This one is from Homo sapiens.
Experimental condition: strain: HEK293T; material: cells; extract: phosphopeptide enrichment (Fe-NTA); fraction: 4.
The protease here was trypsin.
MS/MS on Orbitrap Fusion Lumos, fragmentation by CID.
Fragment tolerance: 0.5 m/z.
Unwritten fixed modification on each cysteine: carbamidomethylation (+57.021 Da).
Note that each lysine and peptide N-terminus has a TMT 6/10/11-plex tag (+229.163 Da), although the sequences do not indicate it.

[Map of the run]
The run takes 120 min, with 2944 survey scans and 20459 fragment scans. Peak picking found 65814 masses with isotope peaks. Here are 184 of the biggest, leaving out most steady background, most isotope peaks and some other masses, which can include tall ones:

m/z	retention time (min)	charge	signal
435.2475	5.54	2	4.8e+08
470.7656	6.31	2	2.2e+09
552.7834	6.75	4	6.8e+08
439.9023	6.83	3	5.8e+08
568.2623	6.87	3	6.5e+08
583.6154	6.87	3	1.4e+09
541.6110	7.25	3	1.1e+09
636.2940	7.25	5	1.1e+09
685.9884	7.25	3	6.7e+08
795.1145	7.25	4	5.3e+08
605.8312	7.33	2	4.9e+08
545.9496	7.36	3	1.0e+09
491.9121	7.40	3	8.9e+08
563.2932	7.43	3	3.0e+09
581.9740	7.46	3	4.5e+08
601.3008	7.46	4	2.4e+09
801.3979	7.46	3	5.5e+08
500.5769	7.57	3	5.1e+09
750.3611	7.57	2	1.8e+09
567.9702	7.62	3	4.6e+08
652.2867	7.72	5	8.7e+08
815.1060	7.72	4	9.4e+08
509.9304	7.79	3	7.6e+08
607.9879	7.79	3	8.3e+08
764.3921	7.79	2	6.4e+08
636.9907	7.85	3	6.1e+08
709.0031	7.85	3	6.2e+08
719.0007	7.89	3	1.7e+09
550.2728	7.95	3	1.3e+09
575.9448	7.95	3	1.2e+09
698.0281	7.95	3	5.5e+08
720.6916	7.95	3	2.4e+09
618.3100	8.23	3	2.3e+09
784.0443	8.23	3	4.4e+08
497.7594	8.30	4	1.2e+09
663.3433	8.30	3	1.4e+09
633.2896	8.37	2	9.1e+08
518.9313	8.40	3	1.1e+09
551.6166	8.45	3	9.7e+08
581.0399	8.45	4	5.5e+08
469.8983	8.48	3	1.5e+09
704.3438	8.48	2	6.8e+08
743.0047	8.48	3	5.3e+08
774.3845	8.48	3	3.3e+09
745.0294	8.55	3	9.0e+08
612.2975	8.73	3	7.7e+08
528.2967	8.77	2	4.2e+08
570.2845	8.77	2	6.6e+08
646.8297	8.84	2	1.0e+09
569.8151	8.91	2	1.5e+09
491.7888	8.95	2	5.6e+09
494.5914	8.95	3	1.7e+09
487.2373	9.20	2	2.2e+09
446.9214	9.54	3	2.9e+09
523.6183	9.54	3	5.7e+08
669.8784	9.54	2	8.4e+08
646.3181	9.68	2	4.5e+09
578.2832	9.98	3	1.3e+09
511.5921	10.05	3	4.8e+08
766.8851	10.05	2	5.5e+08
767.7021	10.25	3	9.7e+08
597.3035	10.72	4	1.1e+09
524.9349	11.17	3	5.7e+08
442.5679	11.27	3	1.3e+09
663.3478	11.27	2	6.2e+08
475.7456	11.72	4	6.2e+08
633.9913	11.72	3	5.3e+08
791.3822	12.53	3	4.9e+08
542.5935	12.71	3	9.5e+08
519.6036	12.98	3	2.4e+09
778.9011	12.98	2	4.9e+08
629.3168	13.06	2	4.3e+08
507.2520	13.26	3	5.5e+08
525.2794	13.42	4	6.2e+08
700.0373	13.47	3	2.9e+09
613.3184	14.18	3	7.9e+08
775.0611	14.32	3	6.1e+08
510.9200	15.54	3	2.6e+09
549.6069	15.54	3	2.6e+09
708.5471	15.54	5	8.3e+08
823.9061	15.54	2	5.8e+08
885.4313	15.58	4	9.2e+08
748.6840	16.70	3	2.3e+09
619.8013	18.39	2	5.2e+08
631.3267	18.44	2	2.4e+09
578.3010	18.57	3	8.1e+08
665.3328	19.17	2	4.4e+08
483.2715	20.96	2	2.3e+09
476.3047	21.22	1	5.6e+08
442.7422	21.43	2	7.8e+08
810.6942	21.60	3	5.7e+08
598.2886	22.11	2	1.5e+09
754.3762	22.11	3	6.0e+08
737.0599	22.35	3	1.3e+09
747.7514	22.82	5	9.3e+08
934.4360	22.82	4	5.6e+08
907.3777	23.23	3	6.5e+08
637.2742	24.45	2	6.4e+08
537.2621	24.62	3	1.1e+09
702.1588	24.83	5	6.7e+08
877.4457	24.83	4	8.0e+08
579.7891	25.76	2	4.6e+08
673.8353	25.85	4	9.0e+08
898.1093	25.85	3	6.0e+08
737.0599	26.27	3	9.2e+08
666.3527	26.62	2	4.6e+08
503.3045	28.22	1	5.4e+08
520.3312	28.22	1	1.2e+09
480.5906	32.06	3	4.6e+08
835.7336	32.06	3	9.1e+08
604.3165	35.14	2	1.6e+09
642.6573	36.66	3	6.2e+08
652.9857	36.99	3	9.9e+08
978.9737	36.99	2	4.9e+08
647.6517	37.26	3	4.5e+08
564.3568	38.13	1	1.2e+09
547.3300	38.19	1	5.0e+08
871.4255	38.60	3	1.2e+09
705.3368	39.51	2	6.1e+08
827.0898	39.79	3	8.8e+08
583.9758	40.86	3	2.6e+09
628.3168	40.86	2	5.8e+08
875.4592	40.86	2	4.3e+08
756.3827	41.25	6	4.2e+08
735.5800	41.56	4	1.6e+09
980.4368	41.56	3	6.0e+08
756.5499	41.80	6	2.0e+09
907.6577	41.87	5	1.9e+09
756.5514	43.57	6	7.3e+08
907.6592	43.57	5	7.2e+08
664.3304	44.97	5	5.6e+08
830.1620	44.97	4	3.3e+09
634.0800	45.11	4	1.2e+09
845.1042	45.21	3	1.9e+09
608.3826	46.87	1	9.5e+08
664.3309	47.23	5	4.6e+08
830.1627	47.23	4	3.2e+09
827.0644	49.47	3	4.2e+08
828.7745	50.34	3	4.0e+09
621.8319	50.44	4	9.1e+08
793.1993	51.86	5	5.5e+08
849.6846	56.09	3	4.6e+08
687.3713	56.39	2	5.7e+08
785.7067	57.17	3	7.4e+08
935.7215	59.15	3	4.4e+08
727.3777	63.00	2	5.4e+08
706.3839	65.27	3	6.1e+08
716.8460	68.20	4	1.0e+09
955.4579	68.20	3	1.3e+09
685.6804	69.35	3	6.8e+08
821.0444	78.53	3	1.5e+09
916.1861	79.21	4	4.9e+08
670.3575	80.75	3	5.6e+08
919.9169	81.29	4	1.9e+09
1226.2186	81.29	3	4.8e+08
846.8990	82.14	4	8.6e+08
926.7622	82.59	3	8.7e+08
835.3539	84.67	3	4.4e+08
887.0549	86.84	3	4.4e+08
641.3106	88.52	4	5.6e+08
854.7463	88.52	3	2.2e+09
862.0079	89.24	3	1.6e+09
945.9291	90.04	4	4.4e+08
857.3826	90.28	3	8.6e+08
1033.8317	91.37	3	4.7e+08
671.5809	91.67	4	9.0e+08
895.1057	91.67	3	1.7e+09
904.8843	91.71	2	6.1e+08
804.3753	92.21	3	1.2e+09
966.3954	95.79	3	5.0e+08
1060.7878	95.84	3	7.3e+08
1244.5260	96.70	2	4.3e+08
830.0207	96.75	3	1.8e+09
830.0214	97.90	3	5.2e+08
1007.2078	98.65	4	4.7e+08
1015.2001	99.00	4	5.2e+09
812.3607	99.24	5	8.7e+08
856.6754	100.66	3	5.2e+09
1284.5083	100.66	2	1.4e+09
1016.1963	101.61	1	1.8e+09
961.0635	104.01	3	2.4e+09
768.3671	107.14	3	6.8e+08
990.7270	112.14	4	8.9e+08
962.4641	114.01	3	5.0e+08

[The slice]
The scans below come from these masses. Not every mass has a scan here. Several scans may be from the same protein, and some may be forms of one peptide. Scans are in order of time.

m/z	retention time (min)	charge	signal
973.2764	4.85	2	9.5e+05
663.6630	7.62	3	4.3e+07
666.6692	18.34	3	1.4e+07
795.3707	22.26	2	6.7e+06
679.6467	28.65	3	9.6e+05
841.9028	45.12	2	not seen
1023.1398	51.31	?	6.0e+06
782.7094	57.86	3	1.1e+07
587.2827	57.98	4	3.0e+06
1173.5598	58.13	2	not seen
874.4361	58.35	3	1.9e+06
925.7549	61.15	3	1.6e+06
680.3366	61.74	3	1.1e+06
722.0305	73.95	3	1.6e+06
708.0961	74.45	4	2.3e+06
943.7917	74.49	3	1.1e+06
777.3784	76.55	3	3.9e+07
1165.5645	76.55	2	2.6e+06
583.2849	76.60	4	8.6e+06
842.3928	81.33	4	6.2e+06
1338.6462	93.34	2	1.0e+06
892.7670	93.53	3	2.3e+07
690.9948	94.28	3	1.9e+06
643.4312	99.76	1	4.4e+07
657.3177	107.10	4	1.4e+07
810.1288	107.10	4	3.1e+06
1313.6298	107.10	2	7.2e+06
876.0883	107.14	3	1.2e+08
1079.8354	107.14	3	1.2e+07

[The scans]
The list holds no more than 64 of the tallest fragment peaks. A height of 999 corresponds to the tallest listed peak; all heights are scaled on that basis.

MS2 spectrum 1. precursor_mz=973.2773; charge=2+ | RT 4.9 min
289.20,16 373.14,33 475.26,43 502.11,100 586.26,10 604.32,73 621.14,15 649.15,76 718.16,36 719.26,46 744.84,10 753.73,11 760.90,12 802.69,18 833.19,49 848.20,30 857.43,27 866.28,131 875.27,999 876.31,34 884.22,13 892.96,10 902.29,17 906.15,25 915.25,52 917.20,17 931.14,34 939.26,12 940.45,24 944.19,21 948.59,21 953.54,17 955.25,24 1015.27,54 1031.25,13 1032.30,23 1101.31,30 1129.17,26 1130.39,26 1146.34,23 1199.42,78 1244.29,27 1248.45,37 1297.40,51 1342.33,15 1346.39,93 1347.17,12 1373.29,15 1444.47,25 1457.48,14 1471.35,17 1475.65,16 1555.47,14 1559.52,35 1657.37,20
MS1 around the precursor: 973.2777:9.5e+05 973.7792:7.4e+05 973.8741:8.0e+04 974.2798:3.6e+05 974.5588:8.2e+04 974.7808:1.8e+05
Peak identities: no assignments
Best hit: unidentified

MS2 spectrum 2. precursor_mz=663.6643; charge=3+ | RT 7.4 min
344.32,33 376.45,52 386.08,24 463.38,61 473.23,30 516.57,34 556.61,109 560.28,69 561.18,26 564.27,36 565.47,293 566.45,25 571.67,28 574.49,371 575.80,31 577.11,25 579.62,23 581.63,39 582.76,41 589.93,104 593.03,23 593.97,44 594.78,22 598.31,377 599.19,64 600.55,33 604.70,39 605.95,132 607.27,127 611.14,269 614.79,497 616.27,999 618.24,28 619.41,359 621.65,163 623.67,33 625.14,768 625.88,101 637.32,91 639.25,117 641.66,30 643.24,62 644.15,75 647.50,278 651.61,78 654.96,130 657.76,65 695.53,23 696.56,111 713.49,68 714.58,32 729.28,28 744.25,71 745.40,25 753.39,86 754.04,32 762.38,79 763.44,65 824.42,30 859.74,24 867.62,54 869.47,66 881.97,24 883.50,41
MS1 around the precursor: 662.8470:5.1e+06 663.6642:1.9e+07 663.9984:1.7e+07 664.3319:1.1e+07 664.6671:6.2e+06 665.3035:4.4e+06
Peak identities: 463.38 y2; 565.47 b7-H2O²⁺; 574.49 b7²⁺; 589.93 y8-H3PO4²⁺; 598.31 b3; 599.19 b3 M+1; 625.14 b8²⁺; 639.25 y8²⁺; 647.50 y9-H3PO4²⁺; 696.56 y9²⁺; 713.49 b4; 714.58 b4 M+1; 753.39 y11-H3PO4²⁺; 869.47 b5
Best hit: RPDDRYDTPT(ph)SK 0.50; else RPDDRYDT(ph)PTSK 0.40; else RPDDRYDTPTS(ph)K 0.10

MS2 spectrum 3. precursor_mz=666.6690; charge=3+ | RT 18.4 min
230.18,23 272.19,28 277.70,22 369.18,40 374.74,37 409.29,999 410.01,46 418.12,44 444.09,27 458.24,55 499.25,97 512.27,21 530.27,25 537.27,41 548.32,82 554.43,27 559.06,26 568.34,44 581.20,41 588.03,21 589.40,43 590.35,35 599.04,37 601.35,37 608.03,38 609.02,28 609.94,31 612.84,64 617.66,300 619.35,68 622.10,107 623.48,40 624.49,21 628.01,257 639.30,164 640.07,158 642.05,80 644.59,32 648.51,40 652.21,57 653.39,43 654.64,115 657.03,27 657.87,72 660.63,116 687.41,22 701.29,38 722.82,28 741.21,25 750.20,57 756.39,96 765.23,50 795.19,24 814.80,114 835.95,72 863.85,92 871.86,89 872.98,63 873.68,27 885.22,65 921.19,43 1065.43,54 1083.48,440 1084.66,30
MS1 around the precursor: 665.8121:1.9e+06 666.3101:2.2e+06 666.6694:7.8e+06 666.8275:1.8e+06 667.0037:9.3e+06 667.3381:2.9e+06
Peak identities: 272.19 y2; 409.29 b6-H3PO4²⁺; 499.25 y5; 537.27 b3-NH3; 548.32 b8-H2O²⁺; 554.43 b3; 622.10 b9²⁺; 660.63 p-H2O³⁺; 701.29 b11-H3PO4²⁺; 722.82 y13²⁺; 756.39 y7; 814.80 b13²⁺ or b14-H3PO4²⁺; 863.85 b14²⁺; 1083.48 y10; 1084.66 y10 M+1
Best hit: PARPPS(ph)PTEQEGAVPR 0.99

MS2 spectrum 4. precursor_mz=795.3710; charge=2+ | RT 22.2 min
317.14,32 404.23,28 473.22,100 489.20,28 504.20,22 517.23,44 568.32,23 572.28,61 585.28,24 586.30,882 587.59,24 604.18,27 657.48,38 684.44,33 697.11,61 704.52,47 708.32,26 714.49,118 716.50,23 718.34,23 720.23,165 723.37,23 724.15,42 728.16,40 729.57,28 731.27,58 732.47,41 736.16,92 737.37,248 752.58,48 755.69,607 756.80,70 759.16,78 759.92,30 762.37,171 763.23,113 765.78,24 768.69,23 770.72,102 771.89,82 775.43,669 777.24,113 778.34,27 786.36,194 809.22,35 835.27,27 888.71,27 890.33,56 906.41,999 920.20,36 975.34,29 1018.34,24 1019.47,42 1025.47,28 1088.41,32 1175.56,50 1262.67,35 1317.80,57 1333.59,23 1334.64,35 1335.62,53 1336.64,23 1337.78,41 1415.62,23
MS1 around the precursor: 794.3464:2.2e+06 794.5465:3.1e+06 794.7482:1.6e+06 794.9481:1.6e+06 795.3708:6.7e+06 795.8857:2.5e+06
Peak identities: 317.14 b1; 404.23 b2; 489.20 a3; 517.23 b3; 586.30 b4-H3PO4; 684.44 b4; 786.36 p-H2O²⁺; 906.41 y8; 975.34 y9-H3PO4; 1025.47 b9-H3PO4; 1088.41 y10-H3PO4; 1175.56 y11-H3PO4; 1317.80 b11-H3PO4; 1415.62 b11
Best hit: SSLS(ph)PPSSAYER 0.98

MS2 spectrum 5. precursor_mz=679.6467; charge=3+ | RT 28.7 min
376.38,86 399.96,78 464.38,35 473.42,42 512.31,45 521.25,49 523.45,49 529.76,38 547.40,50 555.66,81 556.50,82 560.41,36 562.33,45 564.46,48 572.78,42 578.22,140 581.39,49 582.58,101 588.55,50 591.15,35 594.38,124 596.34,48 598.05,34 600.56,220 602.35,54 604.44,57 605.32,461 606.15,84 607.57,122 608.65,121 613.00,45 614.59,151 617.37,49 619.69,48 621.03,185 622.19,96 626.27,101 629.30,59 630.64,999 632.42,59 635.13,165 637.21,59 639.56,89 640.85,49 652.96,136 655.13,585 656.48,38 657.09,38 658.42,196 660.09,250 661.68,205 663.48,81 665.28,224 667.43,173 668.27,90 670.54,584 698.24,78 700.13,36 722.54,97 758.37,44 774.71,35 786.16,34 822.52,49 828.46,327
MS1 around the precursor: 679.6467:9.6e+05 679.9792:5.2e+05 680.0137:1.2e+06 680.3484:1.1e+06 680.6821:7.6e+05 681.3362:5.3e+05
Peak identities: 555.66 b8²⁺; 556.50 b9-H3PO4²⁺; 578.22 y6 or y11²⁺; 605.32 b9²⁺; 665.28 y7; 670.54 y13²⁺; 698.24 b4; 828.46 y8
Best hit: SS(ph)TIPSNNVYSGGSMAR 0.40; else S(ph)STIPSNNVYSGGSMAR 0.25; else SST(ph)IPSNNVYSGGSMAR 0.20

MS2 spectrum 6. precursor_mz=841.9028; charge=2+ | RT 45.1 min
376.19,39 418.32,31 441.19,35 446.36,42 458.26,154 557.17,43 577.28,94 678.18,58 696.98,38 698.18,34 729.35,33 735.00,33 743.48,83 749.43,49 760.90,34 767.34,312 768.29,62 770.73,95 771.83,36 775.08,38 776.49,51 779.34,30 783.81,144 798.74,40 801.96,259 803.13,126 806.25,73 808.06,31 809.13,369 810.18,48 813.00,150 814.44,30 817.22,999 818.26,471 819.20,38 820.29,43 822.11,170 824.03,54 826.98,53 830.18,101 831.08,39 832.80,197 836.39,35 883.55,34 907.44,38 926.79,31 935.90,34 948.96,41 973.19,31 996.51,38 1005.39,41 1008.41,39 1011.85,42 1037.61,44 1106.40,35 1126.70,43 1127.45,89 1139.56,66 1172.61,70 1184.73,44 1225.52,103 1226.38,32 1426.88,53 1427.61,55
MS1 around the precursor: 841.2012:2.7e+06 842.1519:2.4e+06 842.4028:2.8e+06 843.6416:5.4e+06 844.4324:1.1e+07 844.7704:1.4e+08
Peak identities: 418.32 a2; 441.19 y4-NH3; 446.36 b2; 458.26 y4; 557.17 y5; 577.28 b3; 678.18 b4; 767.34 y7; 768.29 y7 M+1; 832.80 p-H2O²⁺; 836.39 y8-H3PO4; 907.44 y9-H3PO4; 1005.39 y9; 1008.41 y10-H3PO4; 1106.40 y10; 1127.45 b9-H3PO4; 1139.56 y11-H3PO4; 1184.73 b10-H3PO4; 1225.52 b9; 1226.38 b9 M+1
Best hit: SEMTAS(ph)PLVGPER 0.99

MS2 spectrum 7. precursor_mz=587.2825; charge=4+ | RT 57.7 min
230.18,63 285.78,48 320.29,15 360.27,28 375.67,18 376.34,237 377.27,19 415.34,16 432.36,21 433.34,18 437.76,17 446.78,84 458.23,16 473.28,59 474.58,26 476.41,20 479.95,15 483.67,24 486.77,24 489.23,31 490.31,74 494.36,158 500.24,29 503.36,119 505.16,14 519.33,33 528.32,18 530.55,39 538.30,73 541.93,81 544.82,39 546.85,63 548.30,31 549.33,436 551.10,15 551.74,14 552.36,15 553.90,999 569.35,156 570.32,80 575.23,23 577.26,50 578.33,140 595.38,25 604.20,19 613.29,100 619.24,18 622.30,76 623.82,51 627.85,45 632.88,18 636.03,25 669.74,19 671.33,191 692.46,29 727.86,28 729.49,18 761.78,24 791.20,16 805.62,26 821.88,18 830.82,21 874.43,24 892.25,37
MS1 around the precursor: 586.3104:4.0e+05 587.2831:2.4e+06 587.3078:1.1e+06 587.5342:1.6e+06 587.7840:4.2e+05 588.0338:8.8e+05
Peak identities: 376.34 y1; 446.78 b6²⁺; 473.28 y2; 503.36 b7²⁺; 541.93 y7²⁺; 546.85 b8²⁺; 577.26 y8²⁺; 622.30 y10-H3PO4²⁺; 627.85 y9²⁺; 671.33 y10²⁺; 727.86 y11²⁺; 761.78 b12²⁺; 874.43 b6-H2O; 892.25 b6
Best hit: M(ox)EIGDTLSTAEESS(ph)PPK 0.95

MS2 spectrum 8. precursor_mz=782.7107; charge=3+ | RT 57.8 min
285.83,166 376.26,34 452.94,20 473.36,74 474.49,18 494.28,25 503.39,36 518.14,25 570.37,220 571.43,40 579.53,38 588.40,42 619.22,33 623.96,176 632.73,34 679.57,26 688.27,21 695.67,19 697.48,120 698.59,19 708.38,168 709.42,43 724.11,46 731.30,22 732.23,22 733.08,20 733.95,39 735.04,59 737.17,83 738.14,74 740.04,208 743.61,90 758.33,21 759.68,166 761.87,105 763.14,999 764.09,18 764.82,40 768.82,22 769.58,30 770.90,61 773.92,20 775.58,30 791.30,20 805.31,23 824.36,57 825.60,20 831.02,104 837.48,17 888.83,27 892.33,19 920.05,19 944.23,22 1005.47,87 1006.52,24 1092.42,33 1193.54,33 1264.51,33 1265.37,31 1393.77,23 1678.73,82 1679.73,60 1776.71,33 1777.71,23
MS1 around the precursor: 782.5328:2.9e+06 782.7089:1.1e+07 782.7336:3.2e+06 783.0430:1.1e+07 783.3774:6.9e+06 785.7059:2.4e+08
The same neutral mass as scan 7, at another charge and at about the same time. The peaks in common include that scan's b6, b12²⁺, y1 and y2.
Peak identities: 285.83 y3²⁺; 376.26 y1; 473.36 y2; 474.49 y2 M+1; 570.37 y3; 571.43 y3 M+1; 588.40 b9-H2O²⁺; 623.96 b10-H2O²⁺; 632.73 b10²⁺; 688.27 b11-H2O²⁺; 697.48 b11²⁺; 737.17 y4; 761.87 b12²⁺; 791.30 b5; 805.31 b13²⁺; 824.36 y5; 892.33 b6; 1005.47 b7; 1006.52 b7 M+1; 1092.42 b8; 1193.54 b9; 1264.51 b10; 1265.37 b10 M+1; 1393.77 b11; 1678.73 b14-H3PO4; 1679.73 b14-H3PO4 M+1; 1776.71 b14; 1777.71 b14 M+1
Best hit: M(ox)EIGDTLSTAEESS(ph)PPK 0.98

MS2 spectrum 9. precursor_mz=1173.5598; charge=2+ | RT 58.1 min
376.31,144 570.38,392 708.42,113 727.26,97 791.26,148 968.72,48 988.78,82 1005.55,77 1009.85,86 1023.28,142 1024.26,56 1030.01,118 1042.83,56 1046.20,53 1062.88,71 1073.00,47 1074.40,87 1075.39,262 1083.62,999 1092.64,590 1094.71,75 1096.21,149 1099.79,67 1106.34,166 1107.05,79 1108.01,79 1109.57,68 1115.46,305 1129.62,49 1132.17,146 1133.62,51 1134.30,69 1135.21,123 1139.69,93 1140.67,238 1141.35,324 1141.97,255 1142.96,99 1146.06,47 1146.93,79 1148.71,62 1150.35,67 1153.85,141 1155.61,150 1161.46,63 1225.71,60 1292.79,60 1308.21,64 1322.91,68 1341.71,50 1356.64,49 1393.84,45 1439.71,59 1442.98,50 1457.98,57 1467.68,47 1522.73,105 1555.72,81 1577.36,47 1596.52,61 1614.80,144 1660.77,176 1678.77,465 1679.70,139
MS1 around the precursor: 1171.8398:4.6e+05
Same neutral mass as scan 8, at another charge and at about the same time. The peaks in common include that scan's b5, b7, b8, b11, y1 and y3.
Peak identities: 376.31 y1; 570.38 y3; 791.26 b5; 1005.55 b7; 1074.40 b8-H2O; 1092.64 b8; 1153.85 y8; 1341.71 y10; 1356.64 y11-H3PO4; 1393.84 b11; 1457.98 y12-H3PO4; 1522.73 b12; 1555.72 y12; 1678.77 b14-H3PO4; 1679.70 b14-H3PO4 M+1
Best hit: M(ox)EIGDTLSTAEESS(ph)PPK 0.90; else M(ox)EIGDTLSTAEES(ph)SPPK 0.10

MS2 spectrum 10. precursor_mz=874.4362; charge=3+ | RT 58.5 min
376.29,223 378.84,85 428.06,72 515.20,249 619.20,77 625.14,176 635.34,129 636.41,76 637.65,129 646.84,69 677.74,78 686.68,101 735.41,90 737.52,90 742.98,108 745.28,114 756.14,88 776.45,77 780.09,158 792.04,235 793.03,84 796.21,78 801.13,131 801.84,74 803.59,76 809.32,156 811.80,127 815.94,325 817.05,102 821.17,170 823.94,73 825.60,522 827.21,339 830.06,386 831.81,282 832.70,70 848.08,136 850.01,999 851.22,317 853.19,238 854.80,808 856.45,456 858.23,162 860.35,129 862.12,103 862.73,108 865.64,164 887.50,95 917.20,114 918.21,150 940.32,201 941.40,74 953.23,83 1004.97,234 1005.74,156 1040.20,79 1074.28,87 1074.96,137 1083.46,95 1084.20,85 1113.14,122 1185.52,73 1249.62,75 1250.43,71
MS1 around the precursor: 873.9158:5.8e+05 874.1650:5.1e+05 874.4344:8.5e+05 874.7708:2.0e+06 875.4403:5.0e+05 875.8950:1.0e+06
Peak identities: 376.29 y1; 378.84 y4²⁺; 428.06 b2-H2O; 515.20 b3-H3PO4; 619.20 y3; 625.14 y9²⁺; 637.65 b9-H3PO4²⁺; 677.74 b9-H2O²⁺; 686.68 b9²⁺ or b10-H3PO4²⁺; 735.41 b10²⁺; 742.98 b11-H3PO4²⁺; 756.14 y4; 853.19 y5; 940.32 y6; 941.40 y6 M+1; 1004.97 y15²⁺; 1249.62 y9; 1250.43 y9 M+1
Best hit: SES(ph)PFRETEPLVSPHQDK 0.70; else S(ph)ESPFRETEPLVSPHQDK 0.25

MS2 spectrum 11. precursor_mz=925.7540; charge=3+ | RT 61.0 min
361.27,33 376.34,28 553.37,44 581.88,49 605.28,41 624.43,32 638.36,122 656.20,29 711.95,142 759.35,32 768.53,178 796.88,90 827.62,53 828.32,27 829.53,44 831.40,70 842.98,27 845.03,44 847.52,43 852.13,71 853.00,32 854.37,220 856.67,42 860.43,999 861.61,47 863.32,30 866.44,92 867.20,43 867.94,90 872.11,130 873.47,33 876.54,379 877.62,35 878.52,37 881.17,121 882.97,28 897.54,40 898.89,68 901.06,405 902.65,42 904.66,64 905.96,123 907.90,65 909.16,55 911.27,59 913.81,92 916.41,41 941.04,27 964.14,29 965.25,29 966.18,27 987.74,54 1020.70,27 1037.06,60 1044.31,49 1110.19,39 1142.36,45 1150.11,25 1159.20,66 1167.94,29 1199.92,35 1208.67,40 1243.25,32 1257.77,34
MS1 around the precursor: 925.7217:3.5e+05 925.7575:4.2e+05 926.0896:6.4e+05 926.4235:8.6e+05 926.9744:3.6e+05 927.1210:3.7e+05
Peak identities: 361.27 y3; 605.28 y5; 638.36 b8²⁺; 711.95 b9²⁺; 768.53 b10²⁺; 796.88 b11²⁺; 831.40 b12-H3PO4²⁺; 1037.06 b15-H3PO4²⁺; 1142.36 y10-H3PO4; 1159.20 b17-H3PO4²⁺; 1257.77 b8-H2O
Best hit: KSSQSEGIFLGS(ph)ES(ph)DEDSVR 0.98

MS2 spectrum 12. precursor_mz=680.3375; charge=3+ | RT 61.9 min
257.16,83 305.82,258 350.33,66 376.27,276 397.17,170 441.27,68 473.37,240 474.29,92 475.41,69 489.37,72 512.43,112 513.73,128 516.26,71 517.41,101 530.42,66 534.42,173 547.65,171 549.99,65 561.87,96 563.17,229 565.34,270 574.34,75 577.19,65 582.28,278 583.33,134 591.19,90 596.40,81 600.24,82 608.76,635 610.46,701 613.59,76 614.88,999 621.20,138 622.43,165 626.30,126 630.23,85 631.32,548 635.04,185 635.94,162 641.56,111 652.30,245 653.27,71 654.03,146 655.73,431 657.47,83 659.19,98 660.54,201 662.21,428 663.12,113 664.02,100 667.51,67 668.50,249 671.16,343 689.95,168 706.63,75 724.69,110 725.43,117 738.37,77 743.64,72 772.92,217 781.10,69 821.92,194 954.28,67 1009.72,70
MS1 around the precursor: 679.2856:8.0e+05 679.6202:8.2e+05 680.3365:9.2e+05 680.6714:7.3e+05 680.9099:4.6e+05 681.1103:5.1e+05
Peak identities: 257.16 y2²⁺; 305.82 y3²⁺; 376.27 y1; 397.17 b1; 441.27 y6²⁺; 534.42 y8²⁺; 563.17 b3-H3PO4; 574.34 b9-H3PO4²⁺; 591.19 y9²⁺; 610.46 y3; 641.56 y10²⁺; 671.16 b10-H2O²⁺; 689.95 y11²⁺; 724.69 y12-H3PO4²⁺; 821.92 y13²⁺; 954.28 b6-H2O
Best hit: S(ph)PS(ph)PTLGESLAPHK 0.98

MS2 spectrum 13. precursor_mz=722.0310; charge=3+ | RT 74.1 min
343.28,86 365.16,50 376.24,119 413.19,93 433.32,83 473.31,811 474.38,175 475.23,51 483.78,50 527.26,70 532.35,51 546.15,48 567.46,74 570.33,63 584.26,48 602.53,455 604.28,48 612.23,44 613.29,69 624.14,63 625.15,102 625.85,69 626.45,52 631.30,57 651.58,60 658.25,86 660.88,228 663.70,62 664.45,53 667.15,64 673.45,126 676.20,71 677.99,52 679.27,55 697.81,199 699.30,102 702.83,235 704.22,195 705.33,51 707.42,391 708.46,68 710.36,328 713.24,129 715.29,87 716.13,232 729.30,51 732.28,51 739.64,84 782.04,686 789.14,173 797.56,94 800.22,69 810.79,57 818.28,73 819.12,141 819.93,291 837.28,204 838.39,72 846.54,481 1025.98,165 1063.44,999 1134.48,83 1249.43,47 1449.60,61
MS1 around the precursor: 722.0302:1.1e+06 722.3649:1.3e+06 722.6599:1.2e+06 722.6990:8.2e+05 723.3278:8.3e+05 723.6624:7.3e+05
Peak identities: 343.28 b1; 376.24 y1; 473.31 y2; 474.38 y2 M+1; 532.35 b7²⁺; 584.26 y3-H2O; 602.53 y3; 625.15 b9²⁺; 660.88 b10²⁺; 715.29 y4; 716.13 p-H2O³⁺; 729.30 y11²⁺; 782.04 b12²⁺; 797.56 b13-H3PO4²⁺; 837.28 b5; 838.39 b5 M+1; 846.54 b13²⁺; 1063.44 b7; 1134.48 b8; 1249.43 b9; 1449.60 b11
Best hit: LPT(ph)SEPEADAEIEPK 0.65; else LPTS(ph)EPEADAEIEPK 0.30

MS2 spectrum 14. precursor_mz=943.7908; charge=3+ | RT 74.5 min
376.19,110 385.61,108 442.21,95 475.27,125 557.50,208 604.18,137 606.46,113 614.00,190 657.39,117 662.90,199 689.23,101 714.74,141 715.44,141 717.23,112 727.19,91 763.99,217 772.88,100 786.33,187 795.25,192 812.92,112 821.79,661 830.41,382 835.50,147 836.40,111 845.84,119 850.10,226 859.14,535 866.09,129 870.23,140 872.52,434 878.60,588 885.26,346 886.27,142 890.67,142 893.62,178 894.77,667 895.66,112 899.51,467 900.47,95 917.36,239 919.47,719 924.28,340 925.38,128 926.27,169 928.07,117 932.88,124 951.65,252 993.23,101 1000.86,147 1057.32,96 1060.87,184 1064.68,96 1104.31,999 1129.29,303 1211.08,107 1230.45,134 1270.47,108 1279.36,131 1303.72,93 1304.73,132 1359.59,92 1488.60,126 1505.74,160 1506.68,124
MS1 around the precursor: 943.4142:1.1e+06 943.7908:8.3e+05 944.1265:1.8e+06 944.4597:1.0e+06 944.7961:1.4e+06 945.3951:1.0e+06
Peak identities: 475.27 y3; 557.50 b6-H3PO4²⁺; 604.18 y4; 606.46 b6²⁺; 614.00 b7-H3PO4²⁺; 657.39 b8-H3PO4²⁺; 662.90 b7²⁺; 717.23 y5; 763.99 b9²⁺; 830.41 y6; 885.26 b11²⁺; 951.65 b13-H3PO4²⁺; 1000.86 b13²⁺; 1057.32 b14²⁺; 1064.68 b5-H2O or b15-H3PO4²⁺; 1129.29 b16-H3PO4²⁺; 1279.36 b18-H3PO4²⁺; 1303.72 y10; 1505.74 y12; 1506.68 y12 M+1
Best hit: KNS(ph)ITEISDNEDDLLEYHR 0.95

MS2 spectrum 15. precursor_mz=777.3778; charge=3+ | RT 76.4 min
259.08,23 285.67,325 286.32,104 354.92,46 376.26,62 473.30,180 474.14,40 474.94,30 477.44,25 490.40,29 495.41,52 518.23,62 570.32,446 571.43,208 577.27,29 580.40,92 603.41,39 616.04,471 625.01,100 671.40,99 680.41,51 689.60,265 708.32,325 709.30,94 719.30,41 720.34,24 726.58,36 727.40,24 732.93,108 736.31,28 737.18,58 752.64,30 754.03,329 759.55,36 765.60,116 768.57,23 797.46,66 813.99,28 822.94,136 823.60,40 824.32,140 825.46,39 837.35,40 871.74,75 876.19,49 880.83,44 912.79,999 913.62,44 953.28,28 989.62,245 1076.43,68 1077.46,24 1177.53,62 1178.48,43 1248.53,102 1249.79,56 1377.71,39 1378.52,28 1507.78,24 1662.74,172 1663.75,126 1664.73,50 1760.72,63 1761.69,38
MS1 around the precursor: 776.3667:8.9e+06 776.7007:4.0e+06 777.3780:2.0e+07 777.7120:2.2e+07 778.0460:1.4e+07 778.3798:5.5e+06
Relative to scan 7, the neutral mass is about 15.99 Da lighter. The peaks in common include that scan's y1, y2, y8²⁺ and y10²⁺. Shifted by that mass, divided by the ion's charge: scan 7's b12²⁺ to 754.03.
Peak identities: 285.67 y3²⁺; 376.26 y1; 473.30 y2; 474.14 y2 M+1; 570.32 y3; 571.43 y3 M+1; 577.27 y8²⁺; 580.40 b9-H2O²⁺; 603.41 b3; 616.04 b10-H2O²⁺; 625.01 b10²⁺; 671.40 y10²⁺; 680.41 b11-H2O²⁺; 689.60 b11²⁺; 737.18 y4; 754.03 b12²⁺; 797.46 b13²⁺; 824.32 y5; 825.46 y5 M+1; 953.28 y6; 989.62 b7; 1076.43 b8; 1077.46 b8 M+1; 1177.53 b9; 1178.48 b9 M+1; 1248.53 b10; 1377.71 b11; 1378.52 b11 M+1; 1662.74 b14-H3PO4; 1663.75 b14-H3PO4 M+1; 1760.72 b14; 1761.69 b14 M+1
Best hit: MEIGDTLSTAEESS(ph)PPK 0.98

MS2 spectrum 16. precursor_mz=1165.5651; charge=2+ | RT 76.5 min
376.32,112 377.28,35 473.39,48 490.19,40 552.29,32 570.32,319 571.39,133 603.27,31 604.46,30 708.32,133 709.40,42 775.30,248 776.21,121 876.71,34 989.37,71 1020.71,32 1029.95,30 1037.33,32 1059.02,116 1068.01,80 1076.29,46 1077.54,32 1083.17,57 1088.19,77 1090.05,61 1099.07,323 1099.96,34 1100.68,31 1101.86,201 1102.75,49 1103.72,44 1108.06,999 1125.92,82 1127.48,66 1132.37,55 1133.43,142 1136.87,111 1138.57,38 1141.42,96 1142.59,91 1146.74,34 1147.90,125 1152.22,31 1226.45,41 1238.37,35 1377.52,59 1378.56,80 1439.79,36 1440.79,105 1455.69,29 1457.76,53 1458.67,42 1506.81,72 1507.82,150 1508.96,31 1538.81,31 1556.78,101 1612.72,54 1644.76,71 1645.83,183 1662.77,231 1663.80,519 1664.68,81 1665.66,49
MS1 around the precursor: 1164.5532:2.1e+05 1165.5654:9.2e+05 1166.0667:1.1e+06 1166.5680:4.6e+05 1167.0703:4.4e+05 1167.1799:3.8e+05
The same neutral mass as scan 15, in a different charge state and at about the same time. The peaks in common include scan 15's b3, b7, b11, y1, y2 and y3.
Peak identities: 376.32 y1; 377.28 y1 M+1; 473.39 y2; 490.19 b2; 552.29 y3-H2O; 570.32 y3; 571.39 y3 M+1; 603.27 b3; 775.30 b5; 776.21 b5 M+1; 989.37 b7; 1377.52 b11; 1457.76 y12-H3PO4; 1458.67 y12-H3PO4 M+1; 1506.81 b12; 1538.81 y12-NH3; 1662.77 b14-H3PO4
Best hit: MEIGDTLSTAEESS(ph)PPK 0.85; else MEIGDTLSTAEES(ph)SPPK 0.15

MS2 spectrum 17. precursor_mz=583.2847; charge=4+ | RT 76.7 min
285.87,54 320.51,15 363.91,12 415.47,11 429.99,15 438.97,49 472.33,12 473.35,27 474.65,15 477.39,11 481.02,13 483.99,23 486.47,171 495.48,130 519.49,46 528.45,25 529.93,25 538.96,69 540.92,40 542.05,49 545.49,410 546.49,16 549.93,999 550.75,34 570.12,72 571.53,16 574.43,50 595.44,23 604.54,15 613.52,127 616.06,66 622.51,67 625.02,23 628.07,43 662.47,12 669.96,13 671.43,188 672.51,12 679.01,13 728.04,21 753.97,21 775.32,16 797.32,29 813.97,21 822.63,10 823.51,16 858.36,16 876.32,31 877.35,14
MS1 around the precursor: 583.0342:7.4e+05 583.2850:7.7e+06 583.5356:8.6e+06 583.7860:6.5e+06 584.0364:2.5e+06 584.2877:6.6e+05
The same neutral mass as scan 15, at another charge and at about the same time. Shared peaks include scan 15's b12²⁺, b13²⁺, y2 and y10²⁺.
Peak identities: 473.35 y2; 495.48 b7²⁺; 528.45 y8-H3PO4²⁺; 622.51 y10-H3PO4²⁺; 671.43 y10²⁺; 728.04 y11²⁺; 753.97 b12²⁺; 797.32 b13²⁺; 876.32 b6; 877.35 b6 M+1
Best hit: MEIGDTLSTAEESS(ph)PPK 0.95; else MEIGDTLSTAEES(ph)SPPK 0.05

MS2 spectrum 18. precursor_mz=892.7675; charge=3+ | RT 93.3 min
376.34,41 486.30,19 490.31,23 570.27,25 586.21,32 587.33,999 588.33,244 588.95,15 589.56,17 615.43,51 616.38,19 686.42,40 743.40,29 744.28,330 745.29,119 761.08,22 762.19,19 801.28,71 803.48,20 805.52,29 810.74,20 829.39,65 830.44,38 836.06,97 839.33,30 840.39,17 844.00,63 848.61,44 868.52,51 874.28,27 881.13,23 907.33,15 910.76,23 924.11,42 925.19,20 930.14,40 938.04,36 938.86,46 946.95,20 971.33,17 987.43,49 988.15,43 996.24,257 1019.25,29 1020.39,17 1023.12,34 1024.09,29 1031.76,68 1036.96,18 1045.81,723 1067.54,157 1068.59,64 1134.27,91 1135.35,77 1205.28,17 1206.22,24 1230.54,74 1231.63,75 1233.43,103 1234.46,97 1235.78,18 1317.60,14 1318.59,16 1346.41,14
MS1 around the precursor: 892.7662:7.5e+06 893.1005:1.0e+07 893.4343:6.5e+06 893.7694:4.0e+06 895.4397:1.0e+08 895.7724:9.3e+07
Peak identities: 376.34 y1; 490.31 y2; 570.27 y3-NH3; 587.33 y3; 588.33 y3 M+1; 686.42 y4; 744.28 b4; 745.29 b4 M+1; 801.28 y5; 805.52 y11²⁺; 829.39 a5; 839.33 b5-H2O; 996.24 b14²⁺ or b15-H3PO4²⁺; 1045.81 b15²⁺; 1067.54 b7; 1068.59 b7 M+1; 1230.54 b8; 1317.60 b9
Best hit: QQEELPIYSS(ph)DFEDVPNK 0.75; else QQEELPIYS(ph)SDFEDVPNK 0.20

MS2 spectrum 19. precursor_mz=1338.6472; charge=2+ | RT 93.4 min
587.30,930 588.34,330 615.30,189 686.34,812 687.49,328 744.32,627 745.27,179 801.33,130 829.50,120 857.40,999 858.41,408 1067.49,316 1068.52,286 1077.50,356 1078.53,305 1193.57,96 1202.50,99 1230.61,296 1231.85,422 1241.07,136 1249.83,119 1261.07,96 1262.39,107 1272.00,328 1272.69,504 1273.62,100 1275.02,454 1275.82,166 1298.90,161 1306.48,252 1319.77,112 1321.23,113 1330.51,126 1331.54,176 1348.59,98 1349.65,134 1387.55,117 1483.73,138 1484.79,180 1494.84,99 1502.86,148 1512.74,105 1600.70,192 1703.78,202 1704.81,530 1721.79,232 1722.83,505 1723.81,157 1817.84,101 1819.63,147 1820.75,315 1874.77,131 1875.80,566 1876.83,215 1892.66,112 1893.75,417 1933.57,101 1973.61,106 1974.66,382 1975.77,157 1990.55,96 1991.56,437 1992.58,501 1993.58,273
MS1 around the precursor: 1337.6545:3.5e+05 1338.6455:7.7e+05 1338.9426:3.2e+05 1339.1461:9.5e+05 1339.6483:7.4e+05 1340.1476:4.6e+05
Peak identities: 587.30 y3 or a3; 615.30 b3; 686.34 y4; 687.49 y4 M+1; 744.32 b4; 745.27 b4 M+1; 801.33 y5; 829.50 a5; 857.40 b5; 858.41 b5 M+1; 1067.49 b7; 1077.50 y7; 1078.53 y7 M+1; 1230.61 b8; 1348.59 y10-H3PO4; 1721.79 y13-H3PO4; 1722.83 y12; 1723.81 y12 M+1; 1875.80 b13; 1876.83 b13 M+1
Best hit: QQEELPIYS(ph)SDFEDVPNK 0.70; else QQEELPIYSS(ph)DFEDVPNK 0.30

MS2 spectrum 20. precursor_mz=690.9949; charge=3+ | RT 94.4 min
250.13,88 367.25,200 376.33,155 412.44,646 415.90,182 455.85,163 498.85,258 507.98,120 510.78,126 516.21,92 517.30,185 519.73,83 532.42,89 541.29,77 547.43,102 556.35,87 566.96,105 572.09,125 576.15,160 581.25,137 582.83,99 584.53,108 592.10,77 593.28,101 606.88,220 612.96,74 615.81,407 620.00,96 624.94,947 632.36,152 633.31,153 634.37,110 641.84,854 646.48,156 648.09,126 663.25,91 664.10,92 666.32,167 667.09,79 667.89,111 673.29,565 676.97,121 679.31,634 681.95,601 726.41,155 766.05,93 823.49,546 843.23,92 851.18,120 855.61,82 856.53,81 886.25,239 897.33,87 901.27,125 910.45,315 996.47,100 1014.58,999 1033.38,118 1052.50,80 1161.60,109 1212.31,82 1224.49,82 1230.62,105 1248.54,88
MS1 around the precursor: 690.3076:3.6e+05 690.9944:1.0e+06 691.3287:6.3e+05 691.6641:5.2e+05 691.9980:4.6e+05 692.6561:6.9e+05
Peak identities: 412.44 y7²⁺; 455.85 y8²⁺; 516.21 y4; 519.73 y9²⁺; 532.42 b7-H3PO4²⁺; 581.25 b7²⁺; 593.28 y10²⁺; 615.81 b8-H2O²⁺; 624.94 b8²⁺; 641.84 y11-H2O²⁺; 673.29 b9²⁺ or b4-H3PO4; 726.41 y6; 823.49 y7; 886.25 b5; 910.45 y8; 1033.38 b6; 1161.60 b7; 1248.54 b8
Best hit: MS(ph)QDDFQSPPIVELR 0.99

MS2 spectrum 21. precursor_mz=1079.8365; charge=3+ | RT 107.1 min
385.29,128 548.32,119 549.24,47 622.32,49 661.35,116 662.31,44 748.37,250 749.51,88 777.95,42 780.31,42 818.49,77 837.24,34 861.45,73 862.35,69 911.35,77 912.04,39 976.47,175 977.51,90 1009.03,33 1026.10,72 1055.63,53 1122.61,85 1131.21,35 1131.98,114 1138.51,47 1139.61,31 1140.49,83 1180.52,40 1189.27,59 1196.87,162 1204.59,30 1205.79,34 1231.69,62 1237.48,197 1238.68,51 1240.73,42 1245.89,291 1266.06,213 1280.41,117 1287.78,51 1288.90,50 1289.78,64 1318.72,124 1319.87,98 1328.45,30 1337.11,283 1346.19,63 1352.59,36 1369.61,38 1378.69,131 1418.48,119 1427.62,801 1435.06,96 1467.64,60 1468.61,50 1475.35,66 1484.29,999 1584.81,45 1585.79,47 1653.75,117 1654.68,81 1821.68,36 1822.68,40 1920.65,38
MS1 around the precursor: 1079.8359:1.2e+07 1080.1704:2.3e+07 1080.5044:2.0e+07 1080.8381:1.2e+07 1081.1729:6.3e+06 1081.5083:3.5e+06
Peak identities: 385.29 y3; 548.32 y4; 549.24 y4 M+1; 622.32 b3; 661.35 y5; 748.37 y6; 749.51 y6 M+1; 777.95 b13²⁺; 780.31 b5; 818.49 b14-H2O²⁺; 861.45 y7; 976.47 y8; 977.51 y8 M+1; 1026.10 b18-H3PO4²⁺; 1122.61 b19-H2O²⁺; 1131.98 b19²⁺; 1138.51 b9; 1139.61 b9 M+1; 1140.49 b20-H3PO4²⁺; 1189.27 b20²⁺; 1196.87 b21-H3PO4²⁺; 1204.59 y10; 1237.48 b10; 1238.68 b10 M+1; 1245.89 b21²⁺; 1280.41 y23²⁺ or b22-H2O²⁺; 1318.72 y11; 1319.87 y11 M+1; 1352.59 b11; 1427.62 b24²⁺; 1435.06 b25-H3PO4²⁺; 1467.64 b12; 1468.61 b12 M+1; 1584.81 y13; 1653.75 b14; 1654.68 b14 M+1
Best hit: YTQGTGGDEVDDSVS(ph)VNDIDLSLYIPR 0.90; else YTQGTGGDEVDDS(ph)VSVNDIDLSLYIPR 0.10

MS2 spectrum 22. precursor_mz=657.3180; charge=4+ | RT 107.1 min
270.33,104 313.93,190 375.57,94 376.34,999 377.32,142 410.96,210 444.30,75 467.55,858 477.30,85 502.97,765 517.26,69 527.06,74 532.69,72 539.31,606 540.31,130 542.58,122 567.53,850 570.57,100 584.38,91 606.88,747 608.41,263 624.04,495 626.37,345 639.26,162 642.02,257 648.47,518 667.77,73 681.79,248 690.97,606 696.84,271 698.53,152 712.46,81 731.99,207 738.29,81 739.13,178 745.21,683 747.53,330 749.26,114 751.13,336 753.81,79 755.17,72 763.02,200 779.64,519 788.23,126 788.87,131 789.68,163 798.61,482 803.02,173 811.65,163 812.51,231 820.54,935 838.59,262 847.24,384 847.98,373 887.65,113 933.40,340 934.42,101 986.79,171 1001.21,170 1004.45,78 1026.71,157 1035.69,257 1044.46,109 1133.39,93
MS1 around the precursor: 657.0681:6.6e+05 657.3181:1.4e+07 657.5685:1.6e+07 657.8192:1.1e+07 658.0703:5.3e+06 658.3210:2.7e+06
Peak identities: 270.33 y2²⁺; 313.93 y3²⁺; 376.34 y1; 377.32 y1 M+1; 477.30 y6-H3PO4²⁺; 539.31 y2; 540.31 y2 M+1; 567.53 b9²⁺; 584.38 y8-H3PO4²⁺; 608.41 y3-H2O; 624.04 b10²⁺; 626.37 y3; 642.02 y9-H3PO4²⁺; 681.79 b11²⁺ or y9-H2O²⁺; 690.97 y9²⁺; 698.53 y10-H3PO4²⁺; 731.99 b12²⁺; 747.53 y10²⁺; 749.26 b5; 755.17 y4; 763.02 y11-H3PO4²⁺; 779.64 b13-H2O²⁺; 788.87 b13²⁺; 798.61 y12-H3PO4²⁺; 820.54 b6; 847.24 y12²⁺; 887.65 b15-H3PO4²⁺; 933.40 b7; 934.42 b7 M+1; 1001.21 b16²⁺; 1004.45 b8; 1035.69 b17-H2O²⁺; 1044.46 b17²⁺; 1133.39 b9
Best hit: AAFDDAIAELDTLS(ph)EESYK 0.90; else AAFDDAIAELDT(ph)LSEESYK 0.05

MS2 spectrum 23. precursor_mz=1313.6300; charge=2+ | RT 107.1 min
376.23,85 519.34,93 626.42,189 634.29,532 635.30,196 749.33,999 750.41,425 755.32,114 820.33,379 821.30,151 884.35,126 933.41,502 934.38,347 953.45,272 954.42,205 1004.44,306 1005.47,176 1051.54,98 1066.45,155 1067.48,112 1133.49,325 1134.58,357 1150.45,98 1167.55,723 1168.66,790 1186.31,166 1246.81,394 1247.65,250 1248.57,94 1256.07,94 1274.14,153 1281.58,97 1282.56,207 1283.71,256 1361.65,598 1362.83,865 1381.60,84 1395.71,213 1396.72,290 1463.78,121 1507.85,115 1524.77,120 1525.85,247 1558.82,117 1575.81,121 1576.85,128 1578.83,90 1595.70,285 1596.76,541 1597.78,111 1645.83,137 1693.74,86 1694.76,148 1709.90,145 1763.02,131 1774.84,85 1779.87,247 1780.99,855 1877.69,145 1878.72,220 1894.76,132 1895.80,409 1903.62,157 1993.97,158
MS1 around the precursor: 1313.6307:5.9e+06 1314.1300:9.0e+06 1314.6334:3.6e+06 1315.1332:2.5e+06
The same neutral mass as scan 22, in a different charge state and at about the same time. Recurring here: scan 22's b5, b6, b7, b8, b9, y1, y3 and y4.
Peak identities: 376.23 y1; 519.34 b3; 626.42 y3; 634.29 b4; 635.30 b4 M+1; 749.33 b5; 750.41 b5 M+1; 755.32 y4; 820.33 b6; 821.30 b6 M+1; 884.35 y5; 933.41 b7; 934.38 b7 M+1; 953.45 y6-H3PO4; 954.42 y6-H3PO4 M+1; 1004.44 b8; 1005.47 b8 M+1; 1051.54 y6; 1066.45 y7-H3PO4; 1067.48 y7-H3PO4 M+1; 1133.49 b9; 1167.55 y8-H3PO4; 1282.56 y9-H3PO4; 1361.65 b11; 1395.71 y10-H3PO4; 1524.77 y11-H3PO4; 1575.81 b13; 1576.85 b13 M+1; 1595.70 y12-H3PO4; 1693.74 y12; 1779.87 y14-H3PO4; 1894.76 y15-H3PO4
Best hit: AAFDDAIAELDTLS(ph)EESYK 0.95

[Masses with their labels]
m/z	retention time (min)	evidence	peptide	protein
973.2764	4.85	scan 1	unknown	-
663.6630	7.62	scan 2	RPDDRYDTPT(ph)SK (site uncertain)	SETD2
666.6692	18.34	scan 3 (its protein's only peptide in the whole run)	PARPPS(ph)PTEQEGAVPR	ZNF513 (rests on one peptide)
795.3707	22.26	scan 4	SSLS(ph)PPSSAYER	SETD2
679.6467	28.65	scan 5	SS(ph)TIPSNNVYSGGSMAR (site uncertain)	MARK1
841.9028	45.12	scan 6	SEMTAS(ph)PLVGPER	MARK1
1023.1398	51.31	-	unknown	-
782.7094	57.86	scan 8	M(ox)EIGDTLSTAEESS(ph)PPK	SETD2
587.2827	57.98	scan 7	M(ox)EIGDTLSTAEESS(ph)PPK	SETD2
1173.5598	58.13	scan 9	M(ox)EIGDTLSTAEESS(ph)PPK (site uncertain)	SETD2
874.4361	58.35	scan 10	SES(ph)PFRETEPLVSPHQDK (site uncertain)	SETD2
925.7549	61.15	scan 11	KSSQSEGIFLGS(ph)ES(ph)DEDSVR	SETD2
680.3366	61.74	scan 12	S(ph)PS(ph)PTLGESLAPHK	PHLDB1
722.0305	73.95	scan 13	LPT(ph)SEPEADAEIEPK (site uncertain)	SETD2
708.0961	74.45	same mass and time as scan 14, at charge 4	KNS(ph)ITEISDNEDDLLEYHR	PHLDB1
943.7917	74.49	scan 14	KNS(ph)ITEISDNEDDLLEYHR	PHLDB1
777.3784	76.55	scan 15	MEIGDTLSTAEESS(ph)PPK	SETD2
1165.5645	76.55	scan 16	MEIGDTLSTAEESS(ph)PPK (site uncertain)	SETD2
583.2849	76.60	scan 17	MEIGDTLSTAEESS(ph)PPK (site uncertain)	SETD2
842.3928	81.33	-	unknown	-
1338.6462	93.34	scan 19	QQEELPIYS(ph)SDFEDVPNK (site uncertain)	SETD2
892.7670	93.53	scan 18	QQEELPIYSS(ph)DFEDVPNK (site uncertain)	SETD2
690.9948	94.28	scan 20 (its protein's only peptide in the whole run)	MS(ph)QDDFQSPPIVELR	ELMO2 (rests on one peptide)
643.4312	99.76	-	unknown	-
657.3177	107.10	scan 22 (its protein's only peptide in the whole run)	AAFDDAIAELDTLS(ph)EESYK (site uncertain)	YWHAE (rests on one peptide)
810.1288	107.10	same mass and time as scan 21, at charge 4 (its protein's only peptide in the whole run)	YTQGTGGDEVDDSVS(ph)VNDIDLSLYIPR (site uncertain)	ZC3H15 (rests on one peptide)
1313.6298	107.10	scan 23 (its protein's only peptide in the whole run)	AAFDDAIAELDTLS(ph)EESYK	YWHAE (rests on one peptide)
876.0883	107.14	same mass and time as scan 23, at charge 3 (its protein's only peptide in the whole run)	AAFDDAIAELDTLS(ph)EESYK	YWHAE (rests on one peptide)
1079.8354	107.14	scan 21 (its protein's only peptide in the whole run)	YTQGTGGDEVDDSVS(ph)VNDIDLSLYIPR (site uncertain)	ZC3H15 (rests on one peptide)

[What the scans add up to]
- Scans 2, 4, 7, 8, 9, 10, 11, 13, 15, 16, 17, 18 and 19: 7 peptides of Histone-lysine N-methyltransferase SETD2 (SETD2, Q9BYW2). These scans cover residues 118-134, 310-329, 742-759, 1198-1215, 1949-1963, 2079-2090 and 2094-2105 of its 2564 residues.
- Scans 5 and 6: 2 peptides of Serine/threonine-protein kinase MARK1 (MARK1, Q9P0L2). These scans cover residues 470-482 and 485-501 of its 795 residues.
- Scans 12 and 14: 2 peptides of Pleckstrin homology-like domain family B member 1 (PHLDB1, Q86UU1). These scans cover residues 518-531 and 576-594 of its 1377 residues.